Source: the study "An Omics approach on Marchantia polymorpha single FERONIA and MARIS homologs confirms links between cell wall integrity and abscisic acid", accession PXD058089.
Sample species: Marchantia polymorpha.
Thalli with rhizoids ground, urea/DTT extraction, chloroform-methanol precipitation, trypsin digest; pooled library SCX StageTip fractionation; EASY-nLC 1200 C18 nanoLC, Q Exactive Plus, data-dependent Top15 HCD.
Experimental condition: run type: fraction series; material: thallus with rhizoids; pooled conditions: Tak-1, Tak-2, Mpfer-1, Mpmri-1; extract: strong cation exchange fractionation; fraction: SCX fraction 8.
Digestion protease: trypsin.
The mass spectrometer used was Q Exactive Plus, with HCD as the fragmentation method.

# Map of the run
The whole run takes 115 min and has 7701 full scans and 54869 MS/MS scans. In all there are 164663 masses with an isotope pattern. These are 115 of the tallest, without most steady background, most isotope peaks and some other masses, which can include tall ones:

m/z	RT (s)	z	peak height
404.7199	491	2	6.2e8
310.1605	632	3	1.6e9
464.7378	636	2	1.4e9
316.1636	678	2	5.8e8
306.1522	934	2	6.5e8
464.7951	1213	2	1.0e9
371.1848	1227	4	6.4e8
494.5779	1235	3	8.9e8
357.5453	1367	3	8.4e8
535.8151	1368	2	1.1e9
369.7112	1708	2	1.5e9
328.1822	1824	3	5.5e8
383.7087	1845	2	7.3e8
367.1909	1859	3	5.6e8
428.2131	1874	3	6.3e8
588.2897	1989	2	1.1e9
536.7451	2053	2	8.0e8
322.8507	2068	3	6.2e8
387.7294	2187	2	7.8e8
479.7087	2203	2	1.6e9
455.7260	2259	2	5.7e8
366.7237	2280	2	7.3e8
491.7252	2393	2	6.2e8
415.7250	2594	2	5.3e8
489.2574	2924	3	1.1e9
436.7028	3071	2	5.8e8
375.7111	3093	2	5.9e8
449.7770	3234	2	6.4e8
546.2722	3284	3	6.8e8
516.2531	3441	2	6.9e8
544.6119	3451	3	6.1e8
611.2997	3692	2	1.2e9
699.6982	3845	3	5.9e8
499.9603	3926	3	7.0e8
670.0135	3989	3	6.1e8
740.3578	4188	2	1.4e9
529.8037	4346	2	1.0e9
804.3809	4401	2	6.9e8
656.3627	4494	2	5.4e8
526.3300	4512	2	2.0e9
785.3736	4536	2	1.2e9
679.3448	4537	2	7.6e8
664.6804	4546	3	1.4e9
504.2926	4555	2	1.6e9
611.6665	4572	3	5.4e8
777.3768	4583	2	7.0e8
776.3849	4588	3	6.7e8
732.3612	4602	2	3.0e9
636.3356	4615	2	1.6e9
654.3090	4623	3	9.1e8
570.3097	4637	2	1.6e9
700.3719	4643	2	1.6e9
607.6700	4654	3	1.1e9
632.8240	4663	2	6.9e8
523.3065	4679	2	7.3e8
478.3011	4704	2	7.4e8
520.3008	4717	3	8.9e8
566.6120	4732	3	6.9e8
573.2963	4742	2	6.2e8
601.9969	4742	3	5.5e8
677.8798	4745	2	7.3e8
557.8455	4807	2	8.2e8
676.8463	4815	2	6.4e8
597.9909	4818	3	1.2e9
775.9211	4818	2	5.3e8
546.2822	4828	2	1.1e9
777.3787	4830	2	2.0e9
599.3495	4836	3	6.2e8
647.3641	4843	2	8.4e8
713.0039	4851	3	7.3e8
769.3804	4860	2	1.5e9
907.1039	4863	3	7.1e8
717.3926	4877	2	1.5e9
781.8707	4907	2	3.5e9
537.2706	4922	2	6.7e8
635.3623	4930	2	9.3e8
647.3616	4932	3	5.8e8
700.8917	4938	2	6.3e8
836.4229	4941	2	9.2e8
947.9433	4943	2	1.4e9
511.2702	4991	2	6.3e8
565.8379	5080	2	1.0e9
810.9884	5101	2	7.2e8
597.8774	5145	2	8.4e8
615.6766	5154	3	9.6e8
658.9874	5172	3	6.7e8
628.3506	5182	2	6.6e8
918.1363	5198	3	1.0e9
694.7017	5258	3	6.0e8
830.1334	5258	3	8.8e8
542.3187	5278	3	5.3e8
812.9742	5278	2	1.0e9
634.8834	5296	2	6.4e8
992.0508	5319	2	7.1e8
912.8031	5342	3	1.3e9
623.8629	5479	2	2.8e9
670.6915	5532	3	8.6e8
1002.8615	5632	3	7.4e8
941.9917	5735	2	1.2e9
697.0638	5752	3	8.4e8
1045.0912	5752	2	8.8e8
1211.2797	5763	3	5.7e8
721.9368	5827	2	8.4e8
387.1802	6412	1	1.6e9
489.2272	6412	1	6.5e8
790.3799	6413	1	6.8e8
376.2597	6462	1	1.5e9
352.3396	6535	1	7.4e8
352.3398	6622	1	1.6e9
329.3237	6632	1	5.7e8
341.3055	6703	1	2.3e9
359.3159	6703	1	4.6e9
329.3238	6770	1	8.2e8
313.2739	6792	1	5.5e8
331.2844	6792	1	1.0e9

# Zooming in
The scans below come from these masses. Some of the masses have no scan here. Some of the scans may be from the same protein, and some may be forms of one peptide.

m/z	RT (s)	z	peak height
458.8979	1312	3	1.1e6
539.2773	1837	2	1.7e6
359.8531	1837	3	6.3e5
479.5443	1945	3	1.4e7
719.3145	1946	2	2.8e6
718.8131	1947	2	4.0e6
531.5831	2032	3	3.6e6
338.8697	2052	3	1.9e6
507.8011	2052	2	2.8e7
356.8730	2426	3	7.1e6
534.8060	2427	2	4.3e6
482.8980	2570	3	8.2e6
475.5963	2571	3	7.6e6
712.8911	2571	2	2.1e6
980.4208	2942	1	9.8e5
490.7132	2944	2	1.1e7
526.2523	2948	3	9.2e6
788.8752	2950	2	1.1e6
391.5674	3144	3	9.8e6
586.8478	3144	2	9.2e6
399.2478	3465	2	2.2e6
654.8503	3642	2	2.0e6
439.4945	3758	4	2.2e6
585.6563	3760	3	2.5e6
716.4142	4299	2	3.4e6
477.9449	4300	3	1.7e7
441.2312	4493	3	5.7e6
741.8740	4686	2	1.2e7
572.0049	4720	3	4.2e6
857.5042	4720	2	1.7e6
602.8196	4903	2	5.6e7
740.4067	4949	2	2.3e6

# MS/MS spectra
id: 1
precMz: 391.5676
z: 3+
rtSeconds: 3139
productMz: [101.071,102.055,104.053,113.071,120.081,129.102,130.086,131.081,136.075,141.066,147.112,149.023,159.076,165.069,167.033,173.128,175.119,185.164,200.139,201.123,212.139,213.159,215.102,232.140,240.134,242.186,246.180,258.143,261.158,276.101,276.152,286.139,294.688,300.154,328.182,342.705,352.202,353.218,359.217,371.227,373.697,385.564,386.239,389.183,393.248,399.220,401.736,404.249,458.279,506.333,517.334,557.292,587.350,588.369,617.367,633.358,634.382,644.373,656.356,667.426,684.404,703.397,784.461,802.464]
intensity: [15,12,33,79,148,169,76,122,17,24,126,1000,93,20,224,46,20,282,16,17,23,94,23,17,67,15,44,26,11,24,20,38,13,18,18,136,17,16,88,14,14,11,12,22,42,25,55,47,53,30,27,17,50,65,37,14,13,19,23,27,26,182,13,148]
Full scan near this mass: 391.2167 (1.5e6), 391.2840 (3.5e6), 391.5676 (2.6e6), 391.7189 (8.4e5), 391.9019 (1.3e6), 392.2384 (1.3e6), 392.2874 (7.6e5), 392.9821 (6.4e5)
Candidates:
1. GTVIVDALKEK (confidence 99%)
Protein: UTP--glucose-1-phosphate uridylyltransferase (AXG93_267s1180, A0A176VMI2)
Labelled peaks: 102.055 imm. E | 129.102 y1-18 | 130.086 y1-17 | 131.081 a2 | 141.066 b2-18 | 147.112 y1 | 159.076 b2 | 240.134 b3-18 | 258.143 b3 | 276.152 y2 | 286.139 int. VDA | 294.688 y5^2+ | 300.154 int. DAL | 352.202 y6^2+ | 353.218 b4-18 | 371.227 b4 | 385.564 prec-18^3+ | 386.239 y3-18 | 399.220 int. IVDA | 401.736 y7^2+ | 404.249 y3 | 458.279 y8^2+ | 517.334 y4 | 588.369 y5 | 656.356 b7 | 703.397 y6 | 784.461 y7-18 | 802.464 y7

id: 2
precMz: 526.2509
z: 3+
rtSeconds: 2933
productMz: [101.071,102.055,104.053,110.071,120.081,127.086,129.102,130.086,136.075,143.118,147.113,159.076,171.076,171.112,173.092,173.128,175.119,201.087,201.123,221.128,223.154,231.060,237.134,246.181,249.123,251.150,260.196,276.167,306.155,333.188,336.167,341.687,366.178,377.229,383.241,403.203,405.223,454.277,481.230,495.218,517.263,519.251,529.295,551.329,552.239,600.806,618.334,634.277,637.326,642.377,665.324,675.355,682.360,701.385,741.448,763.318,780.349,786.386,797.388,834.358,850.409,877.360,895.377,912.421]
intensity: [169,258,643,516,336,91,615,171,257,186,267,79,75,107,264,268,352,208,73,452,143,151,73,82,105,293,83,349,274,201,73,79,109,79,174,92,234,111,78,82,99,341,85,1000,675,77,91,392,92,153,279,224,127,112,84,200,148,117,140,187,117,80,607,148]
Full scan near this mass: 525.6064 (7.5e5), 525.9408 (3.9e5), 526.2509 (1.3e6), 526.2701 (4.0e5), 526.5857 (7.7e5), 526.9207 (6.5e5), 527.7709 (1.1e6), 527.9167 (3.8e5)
Candidates:
1. HLDEGLDDMPAHVK (confidence 99%)
Protein: Secondary thiamine-phosphate synthase enzyme (Mp_1g22760, A0AAF6AT81)
Labelled peaks: 102.055 imm. E | 104.053 imm. M | 110.071 imm. H | 129.102 y1-18 | 130.086 y1-17 | 143.118 int. GL-28 | 147.113 y1 | 171.112 int. GL | 223.154 a2 | 231.060 int. DD | 237.134 int. HV | 246.181 y2 | 251.150 b2 | 276.167 y5^2+ | 306.155 int. PAH | 341.687 y6^2+ | 366.178 b3 | 383.241 y3 | 405.223 int. PAHV | 454.277 y4 | 495.218 b4 | 551.329 y5 | 552.239 b5 | 637.326 a6 | 665.324 b6 | 682.360 y6 | 780.349 b7 | 797.388 y7 | 877.360 b8-18 | 895.377 b8 | 912.421 y8

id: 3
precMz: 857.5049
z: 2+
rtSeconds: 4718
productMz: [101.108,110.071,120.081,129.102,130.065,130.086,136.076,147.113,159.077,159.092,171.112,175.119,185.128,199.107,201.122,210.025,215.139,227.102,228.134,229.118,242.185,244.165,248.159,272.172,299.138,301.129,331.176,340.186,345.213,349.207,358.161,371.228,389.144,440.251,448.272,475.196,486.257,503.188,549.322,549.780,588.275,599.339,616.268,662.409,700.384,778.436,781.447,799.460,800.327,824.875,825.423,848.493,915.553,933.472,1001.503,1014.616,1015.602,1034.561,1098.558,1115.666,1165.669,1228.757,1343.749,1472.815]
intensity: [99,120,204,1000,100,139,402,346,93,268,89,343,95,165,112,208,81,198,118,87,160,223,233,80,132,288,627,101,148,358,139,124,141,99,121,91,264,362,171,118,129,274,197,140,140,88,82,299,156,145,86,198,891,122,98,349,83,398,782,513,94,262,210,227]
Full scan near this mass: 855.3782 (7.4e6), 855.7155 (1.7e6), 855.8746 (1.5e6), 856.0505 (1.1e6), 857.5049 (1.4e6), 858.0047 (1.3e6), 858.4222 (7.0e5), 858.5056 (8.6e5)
Candidates:
1. KLEDLTVGPVLTVTTK (confidence 99%)
Protein: Aldehyde dehydrogenase domain-containing protein (Mp_6g07270, A0AAF6BPG2)
Labelled peaks: 101.108 a1 | 129.102 y1-18 | 130.086 y1-17 | 147.113 y1 | 242.185 b2 | 248.159 y2 | 349.207 y3 | 358.161 int. LED | 371.228 b3 | 448.272 y4 | 486.257 b4 | 549.322 y5 | 599.339 b5 | 662.409 y6 | 700.384 b6 | 781.447 b7-18 | 799.460 b7 | 848.493 prec-18^2+ | 915.553 y9 | 1014.616 y10 | 1115.666 y11 | 1165.669 b11 | 1228.757 y12 | 1472.815 y14

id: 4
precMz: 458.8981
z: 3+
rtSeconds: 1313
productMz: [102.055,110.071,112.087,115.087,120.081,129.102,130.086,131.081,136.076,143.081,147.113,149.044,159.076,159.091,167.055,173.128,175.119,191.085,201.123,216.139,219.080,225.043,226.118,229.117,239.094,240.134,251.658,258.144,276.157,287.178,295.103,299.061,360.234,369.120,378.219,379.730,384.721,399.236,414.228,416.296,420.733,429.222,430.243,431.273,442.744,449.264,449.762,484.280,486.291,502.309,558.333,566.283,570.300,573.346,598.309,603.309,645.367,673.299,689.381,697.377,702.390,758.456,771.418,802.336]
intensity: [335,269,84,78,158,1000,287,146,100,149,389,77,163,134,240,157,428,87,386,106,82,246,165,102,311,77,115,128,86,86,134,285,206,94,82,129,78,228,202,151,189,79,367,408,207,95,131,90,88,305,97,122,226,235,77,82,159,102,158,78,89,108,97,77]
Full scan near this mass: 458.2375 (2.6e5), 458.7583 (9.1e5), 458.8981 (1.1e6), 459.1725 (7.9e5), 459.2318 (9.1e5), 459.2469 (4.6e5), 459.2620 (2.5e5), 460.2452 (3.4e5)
Candidates:
1. DKWNEEAAAGKR (confidence 98%)
Protein: uroporphyrinogen-III C-methyltransferase (Mp_4g05350, A0AAF6B6L7)
Labelled peaks: 102.055 imm. E | 112.087 imm. R-17 | 159.091 imm. W | 175.119 y1 | 216.139 y4^2+ | 226.118 b2-18 | 251.658 y5^2+ | 287.178 y6^2+ | 360.234 y3 | 429.222 int. KWN | 431.273 y4 | 502.309 y5 | 566.283 y10^2+ | 573.346 y6 | 673.299 b5 | 702.390 y7 | 802.336 b6

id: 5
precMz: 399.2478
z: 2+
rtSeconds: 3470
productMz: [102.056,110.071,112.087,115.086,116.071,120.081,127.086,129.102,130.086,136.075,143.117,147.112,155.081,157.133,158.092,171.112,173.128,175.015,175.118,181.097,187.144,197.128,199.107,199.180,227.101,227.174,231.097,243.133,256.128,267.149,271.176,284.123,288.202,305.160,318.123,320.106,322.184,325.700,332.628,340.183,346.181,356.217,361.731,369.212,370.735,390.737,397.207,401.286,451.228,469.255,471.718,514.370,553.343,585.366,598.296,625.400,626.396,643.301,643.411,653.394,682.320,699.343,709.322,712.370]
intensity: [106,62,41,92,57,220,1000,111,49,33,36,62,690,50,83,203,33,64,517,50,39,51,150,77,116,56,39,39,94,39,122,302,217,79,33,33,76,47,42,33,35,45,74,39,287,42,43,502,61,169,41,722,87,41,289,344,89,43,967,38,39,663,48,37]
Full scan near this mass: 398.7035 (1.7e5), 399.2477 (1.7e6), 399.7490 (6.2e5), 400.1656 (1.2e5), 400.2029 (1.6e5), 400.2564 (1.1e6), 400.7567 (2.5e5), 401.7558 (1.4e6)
Candidates:
1. GPELLLR (confidence 99%)
Protein: START domain-containing protein (Mp_1g00880, A0AAF6AK39)
Labelled peaks: 102.056 imm. E | 112.087 imm. R-17 | 127.086 a2 | 155.081 b2 | 158.092 y1-17 | 175.118 y1 | 199.107 int. PE-28 | 199.180 int. LL-28 | 227.101 int. PE | 227.174 int. LL | 243.133 int. EL | 256.128 a3 | 271.176 y2-17 | 284.123 b3 | 288.202 y2 | 340.183 int. PEL | 356.217 int. ELL | 361.731 y6-18^2+ | 369.212 a4 | 370.735 y6^2+ | 390.737 prec-17^2+ | 397.207 b4 | 401.286 y3 | 514.370 y4 | 625.400 y5-18 | 643.411 y5

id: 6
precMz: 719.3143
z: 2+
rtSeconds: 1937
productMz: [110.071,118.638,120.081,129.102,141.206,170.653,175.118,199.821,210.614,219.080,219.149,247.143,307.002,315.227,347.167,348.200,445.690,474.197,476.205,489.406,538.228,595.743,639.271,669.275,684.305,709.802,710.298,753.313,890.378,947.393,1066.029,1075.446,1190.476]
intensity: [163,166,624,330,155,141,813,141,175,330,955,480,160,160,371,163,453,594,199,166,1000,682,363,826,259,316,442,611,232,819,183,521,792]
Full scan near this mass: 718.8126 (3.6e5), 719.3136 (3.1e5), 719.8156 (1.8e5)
Candidates:
1. VFDGAGHNYEGDR as its M+1 isotope (confidence 99%)
Protein: Serine aminopeptidase S33 domain-containing protein (Mp_3g11480, A0AAF6AZQ3)
Labelled peaks: 110.071 imm. H | 120.081 imm. F | 175.118 y1 | 219.149 a2 | 247.143 b2 | 347.167 y3 | 445.690 y7^2+ | 474.197 y8^2+ | 476.205 y4 | 538.228 y10^2+ | 595.743 y11^2+ | 639.271 y5 | 669.275 y12^2+ | 684.305 b7 | 709.802 prec-18^2+ | 710.298 prec-17^2+ | 753.313 y6 | 890.378 y7 | 947.393 y8 | 1075.446 y10 | 1190.476 y11

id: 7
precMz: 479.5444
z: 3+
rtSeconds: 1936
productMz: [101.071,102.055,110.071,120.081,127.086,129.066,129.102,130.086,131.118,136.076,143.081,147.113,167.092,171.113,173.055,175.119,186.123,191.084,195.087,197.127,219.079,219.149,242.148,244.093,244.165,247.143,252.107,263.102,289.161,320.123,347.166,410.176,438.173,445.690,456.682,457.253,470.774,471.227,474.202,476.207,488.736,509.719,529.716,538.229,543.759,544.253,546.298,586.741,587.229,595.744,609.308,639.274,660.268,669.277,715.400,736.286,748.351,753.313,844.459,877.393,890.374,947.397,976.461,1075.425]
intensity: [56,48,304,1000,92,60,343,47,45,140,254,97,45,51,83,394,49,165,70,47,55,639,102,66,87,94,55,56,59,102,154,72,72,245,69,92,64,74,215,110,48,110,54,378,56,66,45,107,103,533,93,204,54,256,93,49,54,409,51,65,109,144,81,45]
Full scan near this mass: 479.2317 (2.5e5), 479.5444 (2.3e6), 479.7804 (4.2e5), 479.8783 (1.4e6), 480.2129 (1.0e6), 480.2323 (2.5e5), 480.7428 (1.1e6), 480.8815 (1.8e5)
Candidates:
1. VFDGAGHNYEGDR (confidence 99%)
Protein: Serine aminopeptidase S33 domain-containing protein (Mp_3g11480, A0AAF6AZQ3)
Labelled peaks: 101.071 int. GA-28 | 102.055 imm. E | 110.071 imm. H | 120.081 imm. F | 129.066 int. GA | 136.076 imm. Y | 167.092 int. GH-28 | 173.055 int. DG | 175.119 y1 | 195.087 int. GH | 219.149 a2 | 244.093 int. DGA | 247.143 b2 | 252.107 int. HN | 263.102 int. FD | 320.123 int. FDG | 347.166 y3 | 445.690 y7^2+ | 474.202 y8^2+ | 476.207 y4 | 509.719 y9^2+ | 529.716 y10-17^2+ | 538.229 y10^2+ | 586.741 y11-18^2+ | 587.229 y11-17^2+ | 595.744 y11^2+ | 639.274 y5 | 660.268 y12-18^2+ | 669.277 y12^2+ | 736.286 y6-17 | 753.313 y6 | 890.374 y7 | 947.397 y8

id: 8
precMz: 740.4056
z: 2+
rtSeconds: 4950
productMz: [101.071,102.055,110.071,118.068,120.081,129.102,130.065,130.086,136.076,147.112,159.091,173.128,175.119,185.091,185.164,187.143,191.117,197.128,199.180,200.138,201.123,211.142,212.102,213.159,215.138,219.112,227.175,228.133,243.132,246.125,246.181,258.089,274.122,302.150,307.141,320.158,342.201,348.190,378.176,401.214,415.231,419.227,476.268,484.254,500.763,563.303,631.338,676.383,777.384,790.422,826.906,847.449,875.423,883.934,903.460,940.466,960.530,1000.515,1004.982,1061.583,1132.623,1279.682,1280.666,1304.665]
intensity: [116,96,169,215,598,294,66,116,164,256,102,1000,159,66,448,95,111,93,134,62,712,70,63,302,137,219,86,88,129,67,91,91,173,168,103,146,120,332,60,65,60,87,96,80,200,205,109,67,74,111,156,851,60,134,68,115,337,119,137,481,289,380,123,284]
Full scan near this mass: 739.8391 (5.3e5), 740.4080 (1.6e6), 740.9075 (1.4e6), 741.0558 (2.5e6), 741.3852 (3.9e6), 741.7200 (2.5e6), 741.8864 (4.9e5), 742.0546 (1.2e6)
Candidates:
1. TVFATLGNLSTEVK (confidence 99%)
Protein: uroporphyrinogen-III C-methyltransferase (Mp_4g05350, A0AAF6B6L7)
Labelled peaks: 102.055 imm. E | 120.081 imm. F | 129.102 y1-18 | 130.086 y1-17 | 147.112 y1 | 173.128 a2 | 187.143 int. TL-28 | 191.117 int. FA-28 | 197.128 int. TL-18 | 200.138 int. NL-28 | 201.123 b2 | 215.138 int. TL | 219.112 int. FA | 228.133 int. NL | 246.181 y2 | 302.150 int. FAT-18 | 320.158 int. FAT | 348.190 b3 | 401.214 b4-18 | 419.227 b4 | 476.268 y4 | 563.303 y5 | 631.338 y12-18^2+ | 676.383 y6 | 790.422 y7 | 847.449 y8 | 960.530 y9 | 1061.583 y10 | 1132.623 y11 | 1279.682 y12

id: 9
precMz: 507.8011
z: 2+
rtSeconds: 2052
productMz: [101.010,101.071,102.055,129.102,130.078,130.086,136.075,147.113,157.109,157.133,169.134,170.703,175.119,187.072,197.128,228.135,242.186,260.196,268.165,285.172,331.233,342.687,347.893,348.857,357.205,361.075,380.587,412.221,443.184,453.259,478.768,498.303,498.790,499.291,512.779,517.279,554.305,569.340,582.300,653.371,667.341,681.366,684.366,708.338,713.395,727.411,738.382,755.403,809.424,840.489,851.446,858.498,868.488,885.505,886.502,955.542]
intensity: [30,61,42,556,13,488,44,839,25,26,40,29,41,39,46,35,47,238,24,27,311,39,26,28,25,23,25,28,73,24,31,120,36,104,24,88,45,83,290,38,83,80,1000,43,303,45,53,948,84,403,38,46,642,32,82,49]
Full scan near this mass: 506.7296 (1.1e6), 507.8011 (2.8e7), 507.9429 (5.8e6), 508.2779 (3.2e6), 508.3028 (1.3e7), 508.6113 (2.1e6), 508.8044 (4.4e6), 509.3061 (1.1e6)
Candidates:
1. RLVEADALK (confidence 99%)
Protein: UTP--glucose-1-phosphate uridylyltransferase (AXG93_267s1180, A0A176VMI2)
Labelled peaks: 102.055 imm. E | 129.102 y1-18 | 130.086 y1-17 | 147.113 y1 | 187.072 int. AD | 242.186 y2-18 | 260.196 y2 | 285.172 b5^2+ | 331.233 y3 | 342.687 b6^2+ | 498.303 b4 | 498.790 prec-18^2+ | 499.291 prec-17^2+ | 569.340 b5 | 667.341 b6-17 | 684.366 b6 | 727.411 a7 | 738.382 b7-17 | 755.403 b7 | 840.489 a8 | 858.498 y8 | 868.488 b8
Probably mixed in: RAPAGEVQPVAEAAR, 3+, precursor 507.94. Ions: 175.119 y1 | 453.259 b5 | 582.300 b6 | 681.366 b7 | 713.395 y7 | 809.424 b8

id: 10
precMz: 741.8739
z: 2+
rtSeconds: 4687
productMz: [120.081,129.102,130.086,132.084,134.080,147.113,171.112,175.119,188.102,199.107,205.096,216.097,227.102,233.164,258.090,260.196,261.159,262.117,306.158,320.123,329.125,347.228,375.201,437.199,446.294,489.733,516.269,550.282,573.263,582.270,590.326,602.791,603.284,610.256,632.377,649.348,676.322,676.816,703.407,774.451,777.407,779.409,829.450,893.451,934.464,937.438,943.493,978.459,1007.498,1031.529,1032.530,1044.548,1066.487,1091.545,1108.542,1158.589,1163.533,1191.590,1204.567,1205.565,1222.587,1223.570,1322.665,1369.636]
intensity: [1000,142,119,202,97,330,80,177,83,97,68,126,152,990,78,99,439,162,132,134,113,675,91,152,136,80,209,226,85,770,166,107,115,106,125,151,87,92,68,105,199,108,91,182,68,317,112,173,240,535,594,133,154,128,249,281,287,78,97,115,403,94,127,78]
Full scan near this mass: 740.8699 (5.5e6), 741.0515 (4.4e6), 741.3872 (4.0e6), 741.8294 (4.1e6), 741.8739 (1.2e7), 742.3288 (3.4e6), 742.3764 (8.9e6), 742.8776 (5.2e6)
Candidates:
1. IFNTNNM(+15.99)WVSLK (confidence 99%)
Protein: UTP--glucose-1-phosphate uridylyltransferase (AXG93_267s1180, A0A176VMI2)
Labelled peaks: 120.081 imm. F | 129.102 y1-18 | 130.086 y1-17 | 147.113 y1 | 188.102 int. NT-28 | 216.097 int. NT | 233.164 a2 | 260.196 y2 | 261.159 b2 | 262.117 int. FN | 347.228 y3 | 375.201 b3 | 446.294 y4 | 573.263 b5-17 | 602.791 y10-18^2+ | 603.284 y10-17^2+ | 632.377 y5 | 676.322 y11-18^2+ | 676.816 y11-17^2+ | 779.409 y6 | 829.450 y7-64 | 893.451 y7 | 943.493 y8-64 | 1007.498 y8 | 1044.548 y9-64 | 1108.542 y9 | 1158.589 y10-64 | 1204.567 y10-18 | 1205.565 y10-17 | 1222.587 y10

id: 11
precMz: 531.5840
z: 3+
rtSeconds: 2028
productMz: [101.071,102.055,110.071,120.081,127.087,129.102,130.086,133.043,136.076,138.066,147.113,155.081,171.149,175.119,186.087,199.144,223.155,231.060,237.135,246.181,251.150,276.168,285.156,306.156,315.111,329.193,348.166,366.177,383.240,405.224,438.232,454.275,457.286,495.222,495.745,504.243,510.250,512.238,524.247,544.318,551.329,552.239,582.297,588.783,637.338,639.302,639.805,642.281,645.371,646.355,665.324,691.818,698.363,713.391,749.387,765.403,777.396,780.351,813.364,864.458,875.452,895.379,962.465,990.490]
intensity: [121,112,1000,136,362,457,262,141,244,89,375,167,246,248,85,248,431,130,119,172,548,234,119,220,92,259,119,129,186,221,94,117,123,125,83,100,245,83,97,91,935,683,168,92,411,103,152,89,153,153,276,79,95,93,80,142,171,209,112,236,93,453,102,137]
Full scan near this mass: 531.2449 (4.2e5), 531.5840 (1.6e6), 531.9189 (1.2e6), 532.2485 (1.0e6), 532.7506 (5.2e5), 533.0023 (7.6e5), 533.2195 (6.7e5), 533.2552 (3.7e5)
Compared with scan 2, the neutral mass is about 16.00 Da heavier. Recurring here: scan 2's b7, b8, y1, y2, y3, y4, y5 and y5^2+. Shifted by that mass: scan 2's y6 to 698.363.
Candidates:
1. HLDEGLDDM(+15.99)PAHVK (confidence 99%)
Protein: Secondary thiamine-phosphate synthase enzyme (Mp_1g22760, A0AAF6AT81)
Labelled peaks: 102.055 imm. E | 110.071 imm. H | 129.102 y1-18 | 130.086 y1-17 | 147.113 y1 | 223.155 a2 | 231.060 int. DD | 237.135 int. HV | 246.181 y2 | 251.150 b2 | 276.168 y5^2+ | 306.156 int. PAH | 348.166 b3-18 | 366.177 b3 | 383.240 y3 | 405.224 int. PAHV | 454.275 y4 | 495.222 b4 | 510.250 prec-64^3+ | 524.247 a5 | 551.329 y5 | 552.239 b5 | 665.324 b6 | 698.363 y6 | 780.351 b7 | 895.379 b8

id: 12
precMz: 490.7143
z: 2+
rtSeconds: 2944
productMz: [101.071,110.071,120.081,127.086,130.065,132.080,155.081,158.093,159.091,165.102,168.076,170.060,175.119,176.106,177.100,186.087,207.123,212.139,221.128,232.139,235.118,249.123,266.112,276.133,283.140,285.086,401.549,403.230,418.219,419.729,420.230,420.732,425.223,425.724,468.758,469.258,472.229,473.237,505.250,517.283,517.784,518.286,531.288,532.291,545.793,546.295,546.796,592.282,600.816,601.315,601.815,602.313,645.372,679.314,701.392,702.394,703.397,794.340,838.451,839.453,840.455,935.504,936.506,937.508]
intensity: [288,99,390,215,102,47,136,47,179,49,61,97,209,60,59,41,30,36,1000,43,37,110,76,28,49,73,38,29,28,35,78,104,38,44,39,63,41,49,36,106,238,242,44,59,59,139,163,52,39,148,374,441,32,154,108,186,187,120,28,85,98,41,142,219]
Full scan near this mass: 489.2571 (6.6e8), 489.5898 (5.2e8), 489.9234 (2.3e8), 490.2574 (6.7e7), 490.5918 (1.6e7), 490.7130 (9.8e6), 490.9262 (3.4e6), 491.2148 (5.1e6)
Candidates:
1. WDSSSWGR (confidence 90%)
Protein: Large ribosomal subunit protein eL14 domain-containing protein (AXG93_1333s1040, A0A176WRL1)
Labelled peaks: 158.093 y1-17 | 159.091 imm. W | 175.119 y1 | 232.139 y2 | 418.219 y3 | 505.250 y4 | 592.282 y5 | 679.314 y6 | 794.340 y7
Probably mixed in: TFQGPPHGIQVER, 3+, precursor 489.26. Ions: 249.123 b2 | 403.230 y3 | 531.288 y4 | 701.392 y6 | 838.451 y7 | 935.504 y8

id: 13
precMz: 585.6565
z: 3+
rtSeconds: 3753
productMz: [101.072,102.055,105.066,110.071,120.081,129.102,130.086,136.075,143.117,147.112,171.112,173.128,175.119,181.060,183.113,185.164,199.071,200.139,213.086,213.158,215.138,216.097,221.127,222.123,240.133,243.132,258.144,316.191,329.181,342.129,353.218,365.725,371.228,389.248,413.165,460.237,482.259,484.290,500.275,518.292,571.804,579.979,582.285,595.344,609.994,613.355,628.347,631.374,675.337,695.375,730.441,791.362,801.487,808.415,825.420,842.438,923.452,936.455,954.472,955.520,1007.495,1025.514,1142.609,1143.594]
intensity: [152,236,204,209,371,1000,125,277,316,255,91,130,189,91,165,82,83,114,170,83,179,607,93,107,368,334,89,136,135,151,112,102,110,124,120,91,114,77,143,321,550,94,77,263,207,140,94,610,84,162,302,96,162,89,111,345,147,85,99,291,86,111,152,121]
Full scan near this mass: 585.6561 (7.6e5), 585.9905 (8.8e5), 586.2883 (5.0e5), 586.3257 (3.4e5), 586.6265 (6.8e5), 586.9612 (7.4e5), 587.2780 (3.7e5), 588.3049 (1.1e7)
Candidates:
1. EKLEIPDEAVIENKK (confidence 99%)
Protein: UTP--glucose-1-phosphate uridylyltransferase (AXG93_267s1180, A0A176VMI2)
Labelled peaks: 102.055 a1 | 129.102 y1-18 | 130.086 y1-17 | 143.117 int. AV-28 | 147.112 y1 | 171.112 int. AV | 185.164 int. VI-28 | 213.086 int. PD | 213.158 int. VI | 215.138 int. LE-28 | 240.133 b2-18 | 243.132 int. LE | 258.144 b2 | 316.191 y5^2+ | 342.129 int. PDE | 353.218 b3-18 | 365.725 y6^2+ | 371.228 b3 | 389.248 y3 | 413.165 int. PDEA | 482.259 b4-18 | 500.275 b4 | 518.292 y4 | 571.804 y10^2+ | 579.979 prec-17^3+ | 595.344 b5-18 | 613.355 b5 | 628.347 y11^2+ | 631.374 y5 | 675.337 b12-17^2+ | 730.441 y6 | 801.487 y7 | 808.415 b7-17 | 936.455 b8-18 | 954.472 b8 | 1007.495 b9-18 | 1025.514 b9 | 1142.609 y10
Probably mixed in: SQLFINSYAK, 2+, precursor 585.81. Ions: 216.097 b2 | 329.181 b3 | 582.285 y5 | 842.438 y7 | 955.520 y8

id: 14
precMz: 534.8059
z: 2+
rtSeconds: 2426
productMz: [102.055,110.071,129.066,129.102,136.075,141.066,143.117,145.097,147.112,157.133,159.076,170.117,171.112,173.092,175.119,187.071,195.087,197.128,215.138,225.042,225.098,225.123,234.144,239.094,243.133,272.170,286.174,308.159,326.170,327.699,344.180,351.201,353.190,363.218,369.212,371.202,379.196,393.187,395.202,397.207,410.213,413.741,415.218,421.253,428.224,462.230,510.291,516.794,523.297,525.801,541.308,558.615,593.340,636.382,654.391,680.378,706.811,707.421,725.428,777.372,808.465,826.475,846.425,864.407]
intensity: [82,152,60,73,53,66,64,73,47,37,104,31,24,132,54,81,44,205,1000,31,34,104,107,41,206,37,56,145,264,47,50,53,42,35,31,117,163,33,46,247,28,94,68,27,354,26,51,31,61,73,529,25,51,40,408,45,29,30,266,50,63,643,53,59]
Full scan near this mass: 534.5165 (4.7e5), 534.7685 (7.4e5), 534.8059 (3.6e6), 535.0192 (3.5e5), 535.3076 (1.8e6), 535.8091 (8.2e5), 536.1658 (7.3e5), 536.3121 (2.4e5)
Candidates:
1. EITAIIGHSK (confidence 99%)
Protein: Serine aminopeptidase S33 domain-containing protein (Mp_3g11480, A0AAF6AZQ3)
Labelled peaks: 102.055 a1 | 110.071 imm. H | 129.102 y1-18 | 143.117 int. IG-28 | 145.097 int. TA-28 | 147.112 y1 | 171.112 int. IG | 173.092 int. TA | 195.087 int. GH | 215.138 a2 | 225.098 int. HS | 225.123 b2-18 | 234.144 y2 | 243.133 b2 | 286.174 int. ITA | 326.170 b3-18 | 327.699 y6^2+ | 344.180 b3 | 353.190 y3-18 | 363.218 y7^2+ | 371.202 y3 | 395.202 int. IGHS | 397.207 b4-18 | 410.213 y4-18 | 413.741 y8^2+ | 415.218 b4 | 421.253 int. IIGH | 428.224 y4 | 510.291 b5-18 | 523.297 y5-18 | 525.801 prec-18^2+ | 541.308 y5 | 636.382 y6-18 | 654.391 y6 | 707.421 y7-18 | 725.428 y7 | 808.465 y8-18 | 826.475 y8

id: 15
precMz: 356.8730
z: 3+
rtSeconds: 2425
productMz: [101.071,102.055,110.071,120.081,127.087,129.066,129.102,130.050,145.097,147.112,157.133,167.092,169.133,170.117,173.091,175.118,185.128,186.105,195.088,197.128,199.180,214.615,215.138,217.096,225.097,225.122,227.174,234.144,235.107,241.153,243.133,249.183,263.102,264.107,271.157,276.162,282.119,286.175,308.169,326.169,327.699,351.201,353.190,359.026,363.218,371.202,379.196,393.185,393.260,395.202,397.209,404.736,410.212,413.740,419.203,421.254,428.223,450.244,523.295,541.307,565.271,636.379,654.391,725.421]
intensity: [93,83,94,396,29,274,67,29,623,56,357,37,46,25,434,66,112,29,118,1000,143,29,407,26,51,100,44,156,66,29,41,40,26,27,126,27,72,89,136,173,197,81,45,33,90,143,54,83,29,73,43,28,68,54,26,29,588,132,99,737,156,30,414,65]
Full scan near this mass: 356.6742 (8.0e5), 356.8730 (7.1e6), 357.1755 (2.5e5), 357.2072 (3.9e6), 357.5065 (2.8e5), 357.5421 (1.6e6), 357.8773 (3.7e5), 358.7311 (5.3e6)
Same neutral mass as scan 14, in a different charge state and at about the same time. Recurring here: that scan's y3, y4, y5, y6, y6^2+, y7, y7^2+ and y8^2+.
Candidates:
1. EITAIIGHSK (confidence 99%)
Protein: Serine aminopeptidase S33 domain-containing protein (Mp_3g11480, A0AAF6AZQ3)
Labelled peaks: 102.055 a1 | 110.071 imm. H | 129.102 y1-18 | 145.097 int. TA-28 | 147.112 y1 | 157.133 int. AI-28 | 167.092 int. GH-28 | 173.091 int. TA | 185.128 int. AI | 186.105 y3^2+ | 195.088 int. GH | 199.180 int. II-28 | 214.615 y4^2+ | 215.138 a2 | 225.097 int. HS | 225.122 b2-18 | 227.174 int. II | 234.144 y2 | 243.133 b2 | 264.107 int. GHS-18 | 271.157 y5^2+ | 276.162 y8^3+ | 282.119 int. GHS | 286.175 int. ITA | 308.169 int. IGH | 326.169 b3-18 | 327.699 y6^2+ | 353.190 y3-18 | 363.218 y7^2+ | 371.202 y3 | 395.202 int. IGHS | 397.209 b4-18 | 404.736 y8-18^2+ | 410.212 y4-18 | 413.740 y8^2+ | 421.254 int. IIGH | 428.223 y4 | 523.295 y5-18 | 541.307 y5 | 636.379 y6-18 | 654.391 y6 | 725.421 y7

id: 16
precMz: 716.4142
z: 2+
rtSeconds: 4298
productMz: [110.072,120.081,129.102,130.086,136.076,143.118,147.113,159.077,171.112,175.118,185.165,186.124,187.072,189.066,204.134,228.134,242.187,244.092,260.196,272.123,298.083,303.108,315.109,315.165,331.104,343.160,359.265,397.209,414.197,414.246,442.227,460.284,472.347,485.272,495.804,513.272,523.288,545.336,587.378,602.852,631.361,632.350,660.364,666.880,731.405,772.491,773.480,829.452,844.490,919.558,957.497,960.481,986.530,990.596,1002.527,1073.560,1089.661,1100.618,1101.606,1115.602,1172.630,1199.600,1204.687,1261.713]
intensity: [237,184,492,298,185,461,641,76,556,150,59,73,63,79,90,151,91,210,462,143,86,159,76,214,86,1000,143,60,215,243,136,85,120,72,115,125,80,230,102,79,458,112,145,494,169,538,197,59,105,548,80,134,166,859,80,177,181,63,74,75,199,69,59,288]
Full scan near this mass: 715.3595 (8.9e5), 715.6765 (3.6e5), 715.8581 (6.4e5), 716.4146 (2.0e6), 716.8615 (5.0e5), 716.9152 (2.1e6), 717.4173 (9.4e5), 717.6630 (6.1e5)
Candidates:
1. VAGDVAFGKDIVLK (confidence 99%)
Protein: UTP--glucose-1-phosphate uridylyltransferase (AXG93_267s1180, A0A176VMI2)
Labelled peaks: 120.081 imm. F | 129.102 y1-18 | 130.086 y1-17 | 143.118 a2 | 147.113 y1 | 171.112 b2 | 186.124 int. GK | 228.134 b3 | 242.187 y2-18 | 244.092 int. AGD | 260.196 y2 | 272.123 int. GDV | 315.165 a4 | 343.160 b4 | 359.265 y3 | 442.227 b5 | 460.284 y8^2+ | 472.347 y4 | 495.804 y9^2+ | 545.336 y10^2+ | 587.378 y5 | 602.852 y11^2+ | 631.361 y12^2+ | 666.880 y13^2+ | 772.491 y7 | 919.558 y8 | 960.481 b10 | 990.596 y9 | 1073.560 b11 | 1089.661 y10 | 1172.630 b12 | 1204.687 y11 | 1261.713 y12

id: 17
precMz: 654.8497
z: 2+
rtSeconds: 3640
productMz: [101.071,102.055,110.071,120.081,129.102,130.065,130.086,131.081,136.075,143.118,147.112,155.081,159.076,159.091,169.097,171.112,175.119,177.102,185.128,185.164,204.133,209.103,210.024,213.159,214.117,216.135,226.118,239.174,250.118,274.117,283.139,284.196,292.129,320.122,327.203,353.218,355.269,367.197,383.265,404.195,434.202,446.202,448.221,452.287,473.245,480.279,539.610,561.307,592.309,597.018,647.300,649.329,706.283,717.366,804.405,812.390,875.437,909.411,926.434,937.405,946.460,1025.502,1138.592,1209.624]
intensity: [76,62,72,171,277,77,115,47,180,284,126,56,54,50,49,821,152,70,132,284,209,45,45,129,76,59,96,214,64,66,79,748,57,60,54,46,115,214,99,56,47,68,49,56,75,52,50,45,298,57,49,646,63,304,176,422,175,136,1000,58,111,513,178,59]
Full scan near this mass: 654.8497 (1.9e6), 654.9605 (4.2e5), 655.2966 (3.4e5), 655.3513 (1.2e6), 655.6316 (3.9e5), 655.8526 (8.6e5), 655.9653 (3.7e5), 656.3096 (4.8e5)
Candidates:
1. VALVNYGPQYGK (confidence 99%)
Protein: Large ribosomal subunit protein eL14 domain-containing protein (AXG93_1333s1040, A0A176WRL1)
Labelled peaks: 101.071 imm. Q | 129.102 y1-18 | 130.086 y1-17 | 136.075 imm. Y | 143.118 a2 | 147.112 y1 | 155.081 int. GP | 171.112 b2 | 185.128 int. AL | 185.164 int. LV-28 | 204.133 y2 | 213.159 int. LV | 214.117 int. VN | 226.118 int. PQ | 283.139 int. GPQ | 284.196 b3 | 292.129 int. QY | 327.203 int. LVN | 355.269 a4 | 367.197 y3 | 383.265 b4 | 434.202 int. VNYG | 446.202 int. YGPQ | 480.279 b5-17 | 592.309 y5 | 649.329 y6 | 812.390 y7 | 909.411 y8-17 | 926.434 y8 | 1025.502 y9 | 1138.592 y10 | 1209.624 y11

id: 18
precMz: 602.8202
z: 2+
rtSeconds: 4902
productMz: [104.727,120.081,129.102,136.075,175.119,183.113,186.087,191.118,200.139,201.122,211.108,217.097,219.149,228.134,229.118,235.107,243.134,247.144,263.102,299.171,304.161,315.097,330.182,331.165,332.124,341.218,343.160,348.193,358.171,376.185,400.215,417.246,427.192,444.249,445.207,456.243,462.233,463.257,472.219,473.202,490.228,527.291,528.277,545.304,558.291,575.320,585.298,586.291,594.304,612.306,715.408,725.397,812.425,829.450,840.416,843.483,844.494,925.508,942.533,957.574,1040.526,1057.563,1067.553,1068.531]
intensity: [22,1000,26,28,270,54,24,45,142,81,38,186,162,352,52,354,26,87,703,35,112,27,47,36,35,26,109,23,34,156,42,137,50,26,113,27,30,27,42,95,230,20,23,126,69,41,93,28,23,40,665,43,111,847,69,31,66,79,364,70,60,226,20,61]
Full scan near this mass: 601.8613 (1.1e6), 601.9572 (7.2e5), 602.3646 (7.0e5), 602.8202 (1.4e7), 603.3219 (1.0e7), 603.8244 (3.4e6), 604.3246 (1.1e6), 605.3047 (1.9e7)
Candidates:
1. FDLNIGQLER (confidence 99%)
Protein: Serine aminopeptidase S33 domain-containing protein (Mp_3g11480, A0AAF6AZQ3)
Labelled peaks: 120.081 imm. F | 175.119 y1 | 186.087 int. GQ | 200.139 int. LN-28 | 201.122 int. DL-28 | 228.134 int. LN | 229.118 int. DL | 235.107 a2 | 243.134 int. LE | 263.102 b2 | 299.171 int. IGQ | 304.161 y2 | 341.218 int. LNI | 343.160 int. DLN | 348.193 a3 | 358.171 b3-18 | 376.185 b3 | 400.215 y3-17 | 417.246 y3 | 456.243 int. DLNI | 462.233 a4 | 463.257 y8-17^2+ | 472.219 b4-18 | 473.202 b4-17 | 490.228 b4 | 527.291 y4-18 | 528.277 y4-17 | 545.304 y4 | 585.298 b5-18 | 586.291 b5-17 | 594.304 prec-17^2+ | 715.408 y6 | 812.425 y7-17 | 829.450 y7 | 925.508 y8-17 | 942.533 y8 | 1040.526 y9-17 | 1057.563 y9

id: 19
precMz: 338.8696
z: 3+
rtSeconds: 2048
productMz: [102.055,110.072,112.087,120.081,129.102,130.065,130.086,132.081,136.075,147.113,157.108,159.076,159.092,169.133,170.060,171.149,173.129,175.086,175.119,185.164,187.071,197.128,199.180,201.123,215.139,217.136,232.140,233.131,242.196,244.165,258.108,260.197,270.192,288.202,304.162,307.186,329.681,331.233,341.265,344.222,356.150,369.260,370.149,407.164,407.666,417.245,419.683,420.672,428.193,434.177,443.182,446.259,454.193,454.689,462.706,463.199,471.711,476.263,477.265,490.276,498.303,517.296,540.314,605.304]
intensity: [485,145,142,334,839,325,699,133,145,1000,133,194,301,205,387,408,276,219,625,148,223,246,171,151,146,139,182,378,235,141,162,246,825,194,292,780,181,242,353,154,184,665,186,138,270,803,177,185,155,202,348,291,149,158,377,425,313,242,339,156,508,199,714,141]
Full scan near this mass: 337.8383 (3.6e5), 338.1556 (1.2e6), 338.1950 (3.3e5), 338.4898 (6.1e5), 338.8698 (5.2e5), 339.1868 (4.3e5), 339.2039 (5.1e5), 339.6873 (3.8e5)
The same neutral mass as scan 9, at another charge and at about the same time. The peaks in common include that scan's b4, y1, y2 and y3.
Candidates:
1. RLVEADALK (confidence 99%)
Protein: UTP--glucose-1-phosphate uridylyltransferase (AXG93_267s1180, A0A176VMI2)
Labelled peaks: 102.055 imm. E | 112.087 imm. R-17 | 129.102 y1-18 | 130.086 y1-17 | 147.113 y1 | 242.196 a2 | 258.108 int. ADA | 260.197 y2 | 270.192 b2 | 331.233 y3 | 341.265 a3 | 369.260 b3 | 446.259 y4 | 498.303 b4 | 517.296 y5

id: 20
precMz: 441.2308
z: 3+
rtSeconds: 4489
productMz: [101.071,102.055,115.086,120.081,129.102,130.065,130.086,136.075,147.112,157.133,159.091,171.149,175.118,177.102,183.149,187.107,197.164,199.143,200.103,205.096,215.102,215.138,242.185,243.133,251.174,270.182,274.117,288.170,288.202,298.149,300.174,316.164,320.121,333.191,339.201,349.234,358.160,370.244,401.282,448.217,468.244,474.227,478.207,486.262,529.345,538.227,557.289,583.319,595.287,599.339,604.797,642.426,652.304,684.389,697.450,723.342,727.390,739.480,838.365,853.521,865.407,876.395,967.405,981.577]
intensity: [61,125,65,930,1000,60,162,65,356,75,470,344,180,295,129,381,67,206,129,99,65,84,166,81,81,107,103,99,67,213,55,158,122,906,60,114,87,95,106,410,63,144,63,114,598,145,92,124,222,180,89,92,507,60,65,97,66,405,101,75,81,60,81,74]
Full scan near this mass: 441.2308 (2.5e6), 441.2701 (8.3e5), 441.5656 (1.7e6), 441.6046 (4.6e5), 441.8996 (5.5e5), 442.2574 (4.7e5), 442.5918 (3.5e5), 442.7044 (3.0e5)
Candidates:
1. IKLEDAGFDWK (confidence 99%)
Protein: Aldehyde dehydrogenase domain-containing protein (Mp_6g07270, A0AAF6BPG2)
Labelled peaks: 102.055 imm. E | 120.081 imm. F | 129.102 y1-18 | 130.086 y1-17 | 147.112 y1 | 159.091 imm. W | 177.102 int. GF-28 | 205.096 int. GF | 215.138 int. LE-28 | 242.185 b2 | 243.133 int. LE | 298.149 y4^2+ | 300.174 b5^2+ | 316.164 y2-17 | 320.121 int. GFD | 333.191 y2 | 358.160 int. LED | 448.217 y3 | 595.287 y4 | 599.339 b5 | 604.797 y10^2+ | 652.304 y5 | 723.342 y6 | 727.390 b7 | 838.365 y7 | 967.405 y8

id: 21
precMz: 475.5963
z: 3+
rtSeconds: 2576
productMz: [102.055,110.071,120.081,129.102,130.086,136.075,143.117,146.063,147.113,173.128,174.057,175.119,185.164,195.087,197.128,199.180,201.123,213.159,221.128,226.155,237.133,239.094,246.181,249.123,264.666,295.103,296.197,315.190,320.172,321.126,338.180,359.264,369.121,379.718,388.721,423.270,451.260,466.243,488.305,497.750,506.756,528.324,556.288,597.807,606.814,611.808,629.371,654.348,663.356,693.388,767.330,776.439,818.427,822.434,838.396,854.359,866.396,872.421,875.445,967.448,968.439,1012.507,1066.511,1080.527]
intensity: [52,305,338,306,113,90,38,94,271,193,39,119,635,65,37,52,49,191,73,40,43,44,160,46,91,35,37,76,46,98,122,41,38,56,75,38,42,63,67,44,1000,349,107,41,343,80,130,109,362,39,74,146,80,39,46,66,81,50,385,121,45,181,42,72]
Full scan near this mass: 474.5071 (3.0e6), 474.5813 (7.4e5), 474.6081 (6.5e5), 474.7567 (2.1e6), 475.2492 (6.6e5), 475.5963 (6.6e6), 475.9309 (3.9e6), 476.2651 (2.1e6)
Candidates:
1. VLTVHGSQDEIVK (confidence 99%)
Protein: Serine aminopeptidase S33 domain-containing protein (Mp_3g11480, A0AAF6AZQ3)
Labelled peaks: 102.055 imm. E | 110.071 imm. H | 129.102 y1-18 | 130.086 y1-17 | 147.113 y1 | 173.128 int. TV-28 | 185.164 a2 | 195.087 int. HG | 201.123 int. TV | 213.159 b2 | 237.133 int. VH | 246.181 y2 | 296.197 b3-18 | 320.172 int. TVH-18 | 338.180 int. TVH | 359.264 y3 | 488.305 y4 | 497.750 y9-18^2+ | 506.756 y9^2+ | 556.288 y10^2+ | 597.807 y11-18^2+ | 606.814 y11^2+ | 654.348 y12-18^2+ | 663.356 y12^2+ | 818.427 y7 | 875.445 y8 | 1012.507 y9 | 1066.511 b10

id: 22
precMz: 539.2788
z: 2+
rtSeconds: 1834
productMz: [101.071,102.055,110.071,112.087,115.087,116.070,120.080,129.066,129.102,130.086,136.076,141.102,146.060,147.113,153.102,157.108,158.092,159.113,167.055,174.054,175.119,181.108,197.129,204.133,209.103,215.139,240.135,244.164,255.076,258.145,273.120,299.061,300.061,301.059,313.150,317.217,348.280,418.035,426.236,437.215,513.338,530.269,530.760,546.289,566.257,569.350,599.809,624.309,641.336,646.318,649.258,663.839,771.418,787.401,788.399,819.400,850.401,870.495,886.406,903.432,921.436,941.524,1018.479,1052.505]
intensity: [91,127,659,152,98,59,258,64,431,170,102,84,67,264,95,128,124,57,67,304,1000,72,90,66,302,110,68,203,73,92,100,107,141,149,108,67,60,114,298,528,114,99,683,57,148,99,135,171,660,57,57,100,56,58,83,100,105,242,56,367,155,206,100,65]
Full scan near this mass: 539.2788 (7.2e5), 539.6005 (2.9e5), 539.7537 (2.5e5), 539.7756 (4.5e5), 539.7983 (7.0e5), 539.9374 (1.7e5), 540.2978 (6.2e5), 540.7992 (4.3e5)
Candidates:
1. RAALNDFDR (confidence 90%)
Protein: Large ribosomal subunit protein eL14 domain-containing protein (AXG93_1333s1040, A0A176WRL1)
Labelled peaks: 112.087 imm. R-17 | 120.080 imm. F | 157.108 y1-18 | 158.092 y1-17 | 175.119 y1 | 273.120 y2-17 | 437.215 y3 | 530.269 prec-18^2+ | 530.760 prec-17^2+ | 624.309 b6-17 | 641.336 b6 | 649.258 y5-17 | 788.399 b7 | 850.401 y7 | 886.406 b8-17 | 903.432 b8 | 921.436 y8

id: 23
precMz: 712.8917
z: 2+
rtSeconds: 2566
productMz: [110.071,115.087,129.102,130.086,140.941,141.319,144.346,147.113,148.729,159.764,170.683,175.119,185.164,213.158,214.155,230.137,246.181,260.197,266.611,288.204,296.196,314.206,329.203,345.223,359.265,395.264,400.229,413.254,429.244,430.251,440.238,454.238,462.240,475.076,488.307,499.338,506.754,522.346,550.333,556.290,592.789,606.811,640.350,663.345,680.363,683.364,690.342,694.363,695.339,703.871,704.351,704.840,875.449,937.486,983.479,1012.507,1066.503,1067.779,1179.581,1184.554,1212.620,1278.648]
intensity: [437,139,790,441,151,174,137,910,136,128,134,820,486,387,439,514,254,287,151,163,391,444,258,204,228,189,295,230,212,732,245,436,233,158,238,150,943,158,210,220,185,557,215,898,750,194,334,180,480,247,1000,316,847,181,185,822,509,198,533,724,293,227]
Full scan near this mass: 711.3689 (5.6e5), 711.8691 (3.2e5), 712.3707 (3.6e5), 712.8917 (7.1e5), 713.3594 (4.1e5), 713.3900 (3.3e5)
The same neutral mass as scan 21, at another charge and at about the same time. Recurring here: that scan's y3, y4, y8, y9, y9^2+, y10^2+, y11^2+ and y12^2+.
Candidates:
1. VLTVHGSQDEIVK (confidence 99%)
Protein: Serine aminopeptidase S33 domain-containing protein (Mp_3g11480, A0AAF6AZQ3)
Labelled peaks: 110.071 imm. H | 129.102 y1-18 | 130.086 y1-17 | 147.113 y1 | 185.164 a2 | 213.158 b2 | 246.181 y2 | 296.196 b3-18 | 314.206 b3 | 359.265 y3 | 395.264 b4-18 | 488.307 y4 | 506.754 y9^2+ | 550.333 b5 | 556.290 y10^2+ | 606.811 y11^2+ | 663.345 y12^2+ | 875.449 y8 | 937.486 b9 | 1012.507 y9 | 1066.503 b10 | 1179.581 b11 | 1212.620 y11 | 1278.648 b12

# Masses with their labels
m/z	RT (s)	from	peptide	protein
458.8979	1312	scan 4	DKWNEEAAAGKR	uroporphyrinogen-III C-methyltransferase (A0AAF6B6L7)
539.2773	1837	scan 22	RAALNDFDR	Large ribosomal subunit protein eL14 domain-containing protein (A0A176WRL1)
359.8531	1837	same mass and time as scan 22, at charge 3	RAALNDFDR	Large ribosomal subunit protein eL14 domain-containing protein (A0A176WRL1)
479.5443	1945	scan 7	VFDGAGHNYEGDR	Serine aminopeptidase S33 domain-containing protein (A0AAF6AZQ3)
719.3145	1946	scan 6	VFDGAGHNYEGDR as its M+1 isotope	Serine aminopeptidase S33 domain-containing protein (A0AAF6AZQ3)
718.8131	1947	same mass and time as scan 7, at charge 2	VFDGAGHNYEGDR	Serine aminopeptidase S33 domain-containing protein (A0AAF6AZQ3)
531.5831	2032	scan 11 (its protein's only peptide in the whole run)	HLDEGLDDM(+15.99)PAHVK	Secondary thiamine-phosphate synthase enzyme (A0AAF6AT81) (rests on one peptide)
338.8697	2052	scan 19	RLVEADALK	UTP--glucose-1-phosphate uridylyltransferase (A0A176VMI2)
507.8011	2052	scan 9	RLVEADALK	UTP--glucose-1-phosphate uridylyltransferase (A0A176VMI2)
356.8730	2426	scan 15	EITAIIGHSK	Serine aminopeptidase S33 domain-containing protein (A0AAF6AZQ3)
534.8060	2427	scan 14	EITAIIGHSK	Serine aminopeptidase S33 domain-containing protein (A0AAF6AZQ3)
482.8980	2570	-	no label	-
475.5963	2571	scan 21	VLTVHGSQDEIVK	Serine aminopeptidase S33 domain-containing protein (A0AAF6AZQ3)
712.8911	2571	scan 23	VLTVHGSQDEIVK	Serine aminopeptidase S33 domain-containing protein (A0AAF6AZQ3)
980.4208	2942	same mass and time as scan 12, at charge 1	WDSSSWGR	Large ribosomal subunit protein eL14 domain-containing protein (A0A176WRL1)
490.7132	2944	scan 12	WDSSSWGR	Large ribosomal subunit protein eL14 domain-containing protein (A0A176WRL1)
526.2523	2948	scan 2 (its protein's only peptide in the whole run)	HLDEGLDDMPAHVK	Secondary thiamine-phosphate synthase enzyme (A0AAF6AT81) (rests on one peptide)
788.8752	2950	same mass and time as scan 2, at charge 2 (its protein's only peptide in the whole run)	HLDEGLDDMPAHVK	Secondary thiamine-phosphate synthase enzyme (A0AAF6AT81) (rests on one peptide)
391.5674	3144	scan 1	GTVIVDALKEK	UTP--glucose-1-phosphate uridylyltransferase (A0A176VMI2)
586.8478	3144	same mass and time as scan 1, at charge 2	GTVIVDALKEK	UTP--glucose-1-phosphate uridylyltransferase (A0A176VMI2)
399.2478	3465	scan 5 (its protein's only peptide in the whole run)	GPELLLR	START domain-containing protein (A0AAF6AK39) (rests on one peptide)
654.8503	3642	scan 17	VALVNYGPQYGK	Large ribosomal subunit protein eL14 domain-containing protein (A0A176WRL1)
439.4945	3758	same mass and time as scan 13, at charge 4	EKLEIPDEAVIENKK	UTP--glucose-1-phosphate uridylyltransferase (A0A176VMI2)
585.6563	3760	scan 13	EKLEIPDEAVIENKK	UTP--glucose-1-phosphate uridylyltransferase (A0A176VMI2)
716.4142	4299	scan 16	VAGDVAFGKDIVLK	UTP--glucose-1-phosphate uridylyltransferase (A0A176VMI2)
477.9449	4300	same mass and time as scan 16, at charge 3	VAGDVAFGKDIVLK	UTP--glucose-1-phosphate uridylyltransferase (A0A176VMI2)
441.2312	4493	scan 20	IKLEDAGFDWK	Aldehyde dehydrogenase domain-containing protein (A0AAF6BPG2)
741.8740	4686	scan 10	IFNTNNM(+15.99)WVSLK	UTP--glucose-1-phosphate uridylyltransferase (A0A176VMI2)
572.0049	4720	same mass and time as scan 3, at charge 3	KLEDLTVGPVLTVTTK	Aldehyde dehydrogenase domain-containing protein (A0AAF6BPG2)
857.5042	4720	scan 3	KLEDLTVGPVLTVTTK	Aldehyde dehydrogenase domain-containing protein (A0AAF6BPG2)
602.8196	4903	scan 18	FDLNIGQLER	Serine aminopeptidase S33 domain-containing protein (A0AAF6AZQ3)
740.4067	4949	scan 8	TVFATLGNLSTEVK	uroporphyrinogen-III C-methyltransferase (A0AAF6B6L7)

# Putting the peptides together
- Scans 1, 9, 10, 13, 16 and 19: 5 peptides of UTP--glucose-1-phosphate uridylyltransferase (AXG93_267s1180, A0A176VMI2). These scans cover residues 296-307, 311-319 and 429-466 of its 476 residues.
- Scans 3 and 20: 2 peptides of Aldehyde dehydrogenase domain-containing protein (Mp_6g07270, A0AAF6BPG2). These scans cover residues 288-298 and 355-370 of its 545 residues.
- Scans 4 and 8: 2 peptides of uroporphyrinogen-III C-methyltransferase (Mp_4g05350, A0AAF6B6L7). These scans cover residues 205-216 and 426-439 of its 501 residues.
- Scans 6, 7, 14, 15, 18, 21 and 23: 4 peptides of Serine aminopeptidase S33 domain-containing protein (Mp_3g11480, A0AAF6AZQ3). These scans cover residues 202-211, 236-245, 299-311 and 329-341 of its 359 residues.
- Scans 12, 17 and 22: 3 peptides of Large ribosomal subunit protein eL14 domain-containing protein (AXG93_1333s1040, A0A176WRL1). These scans cover residues 12-23, 84-91 and 99-107 of its 133 residues.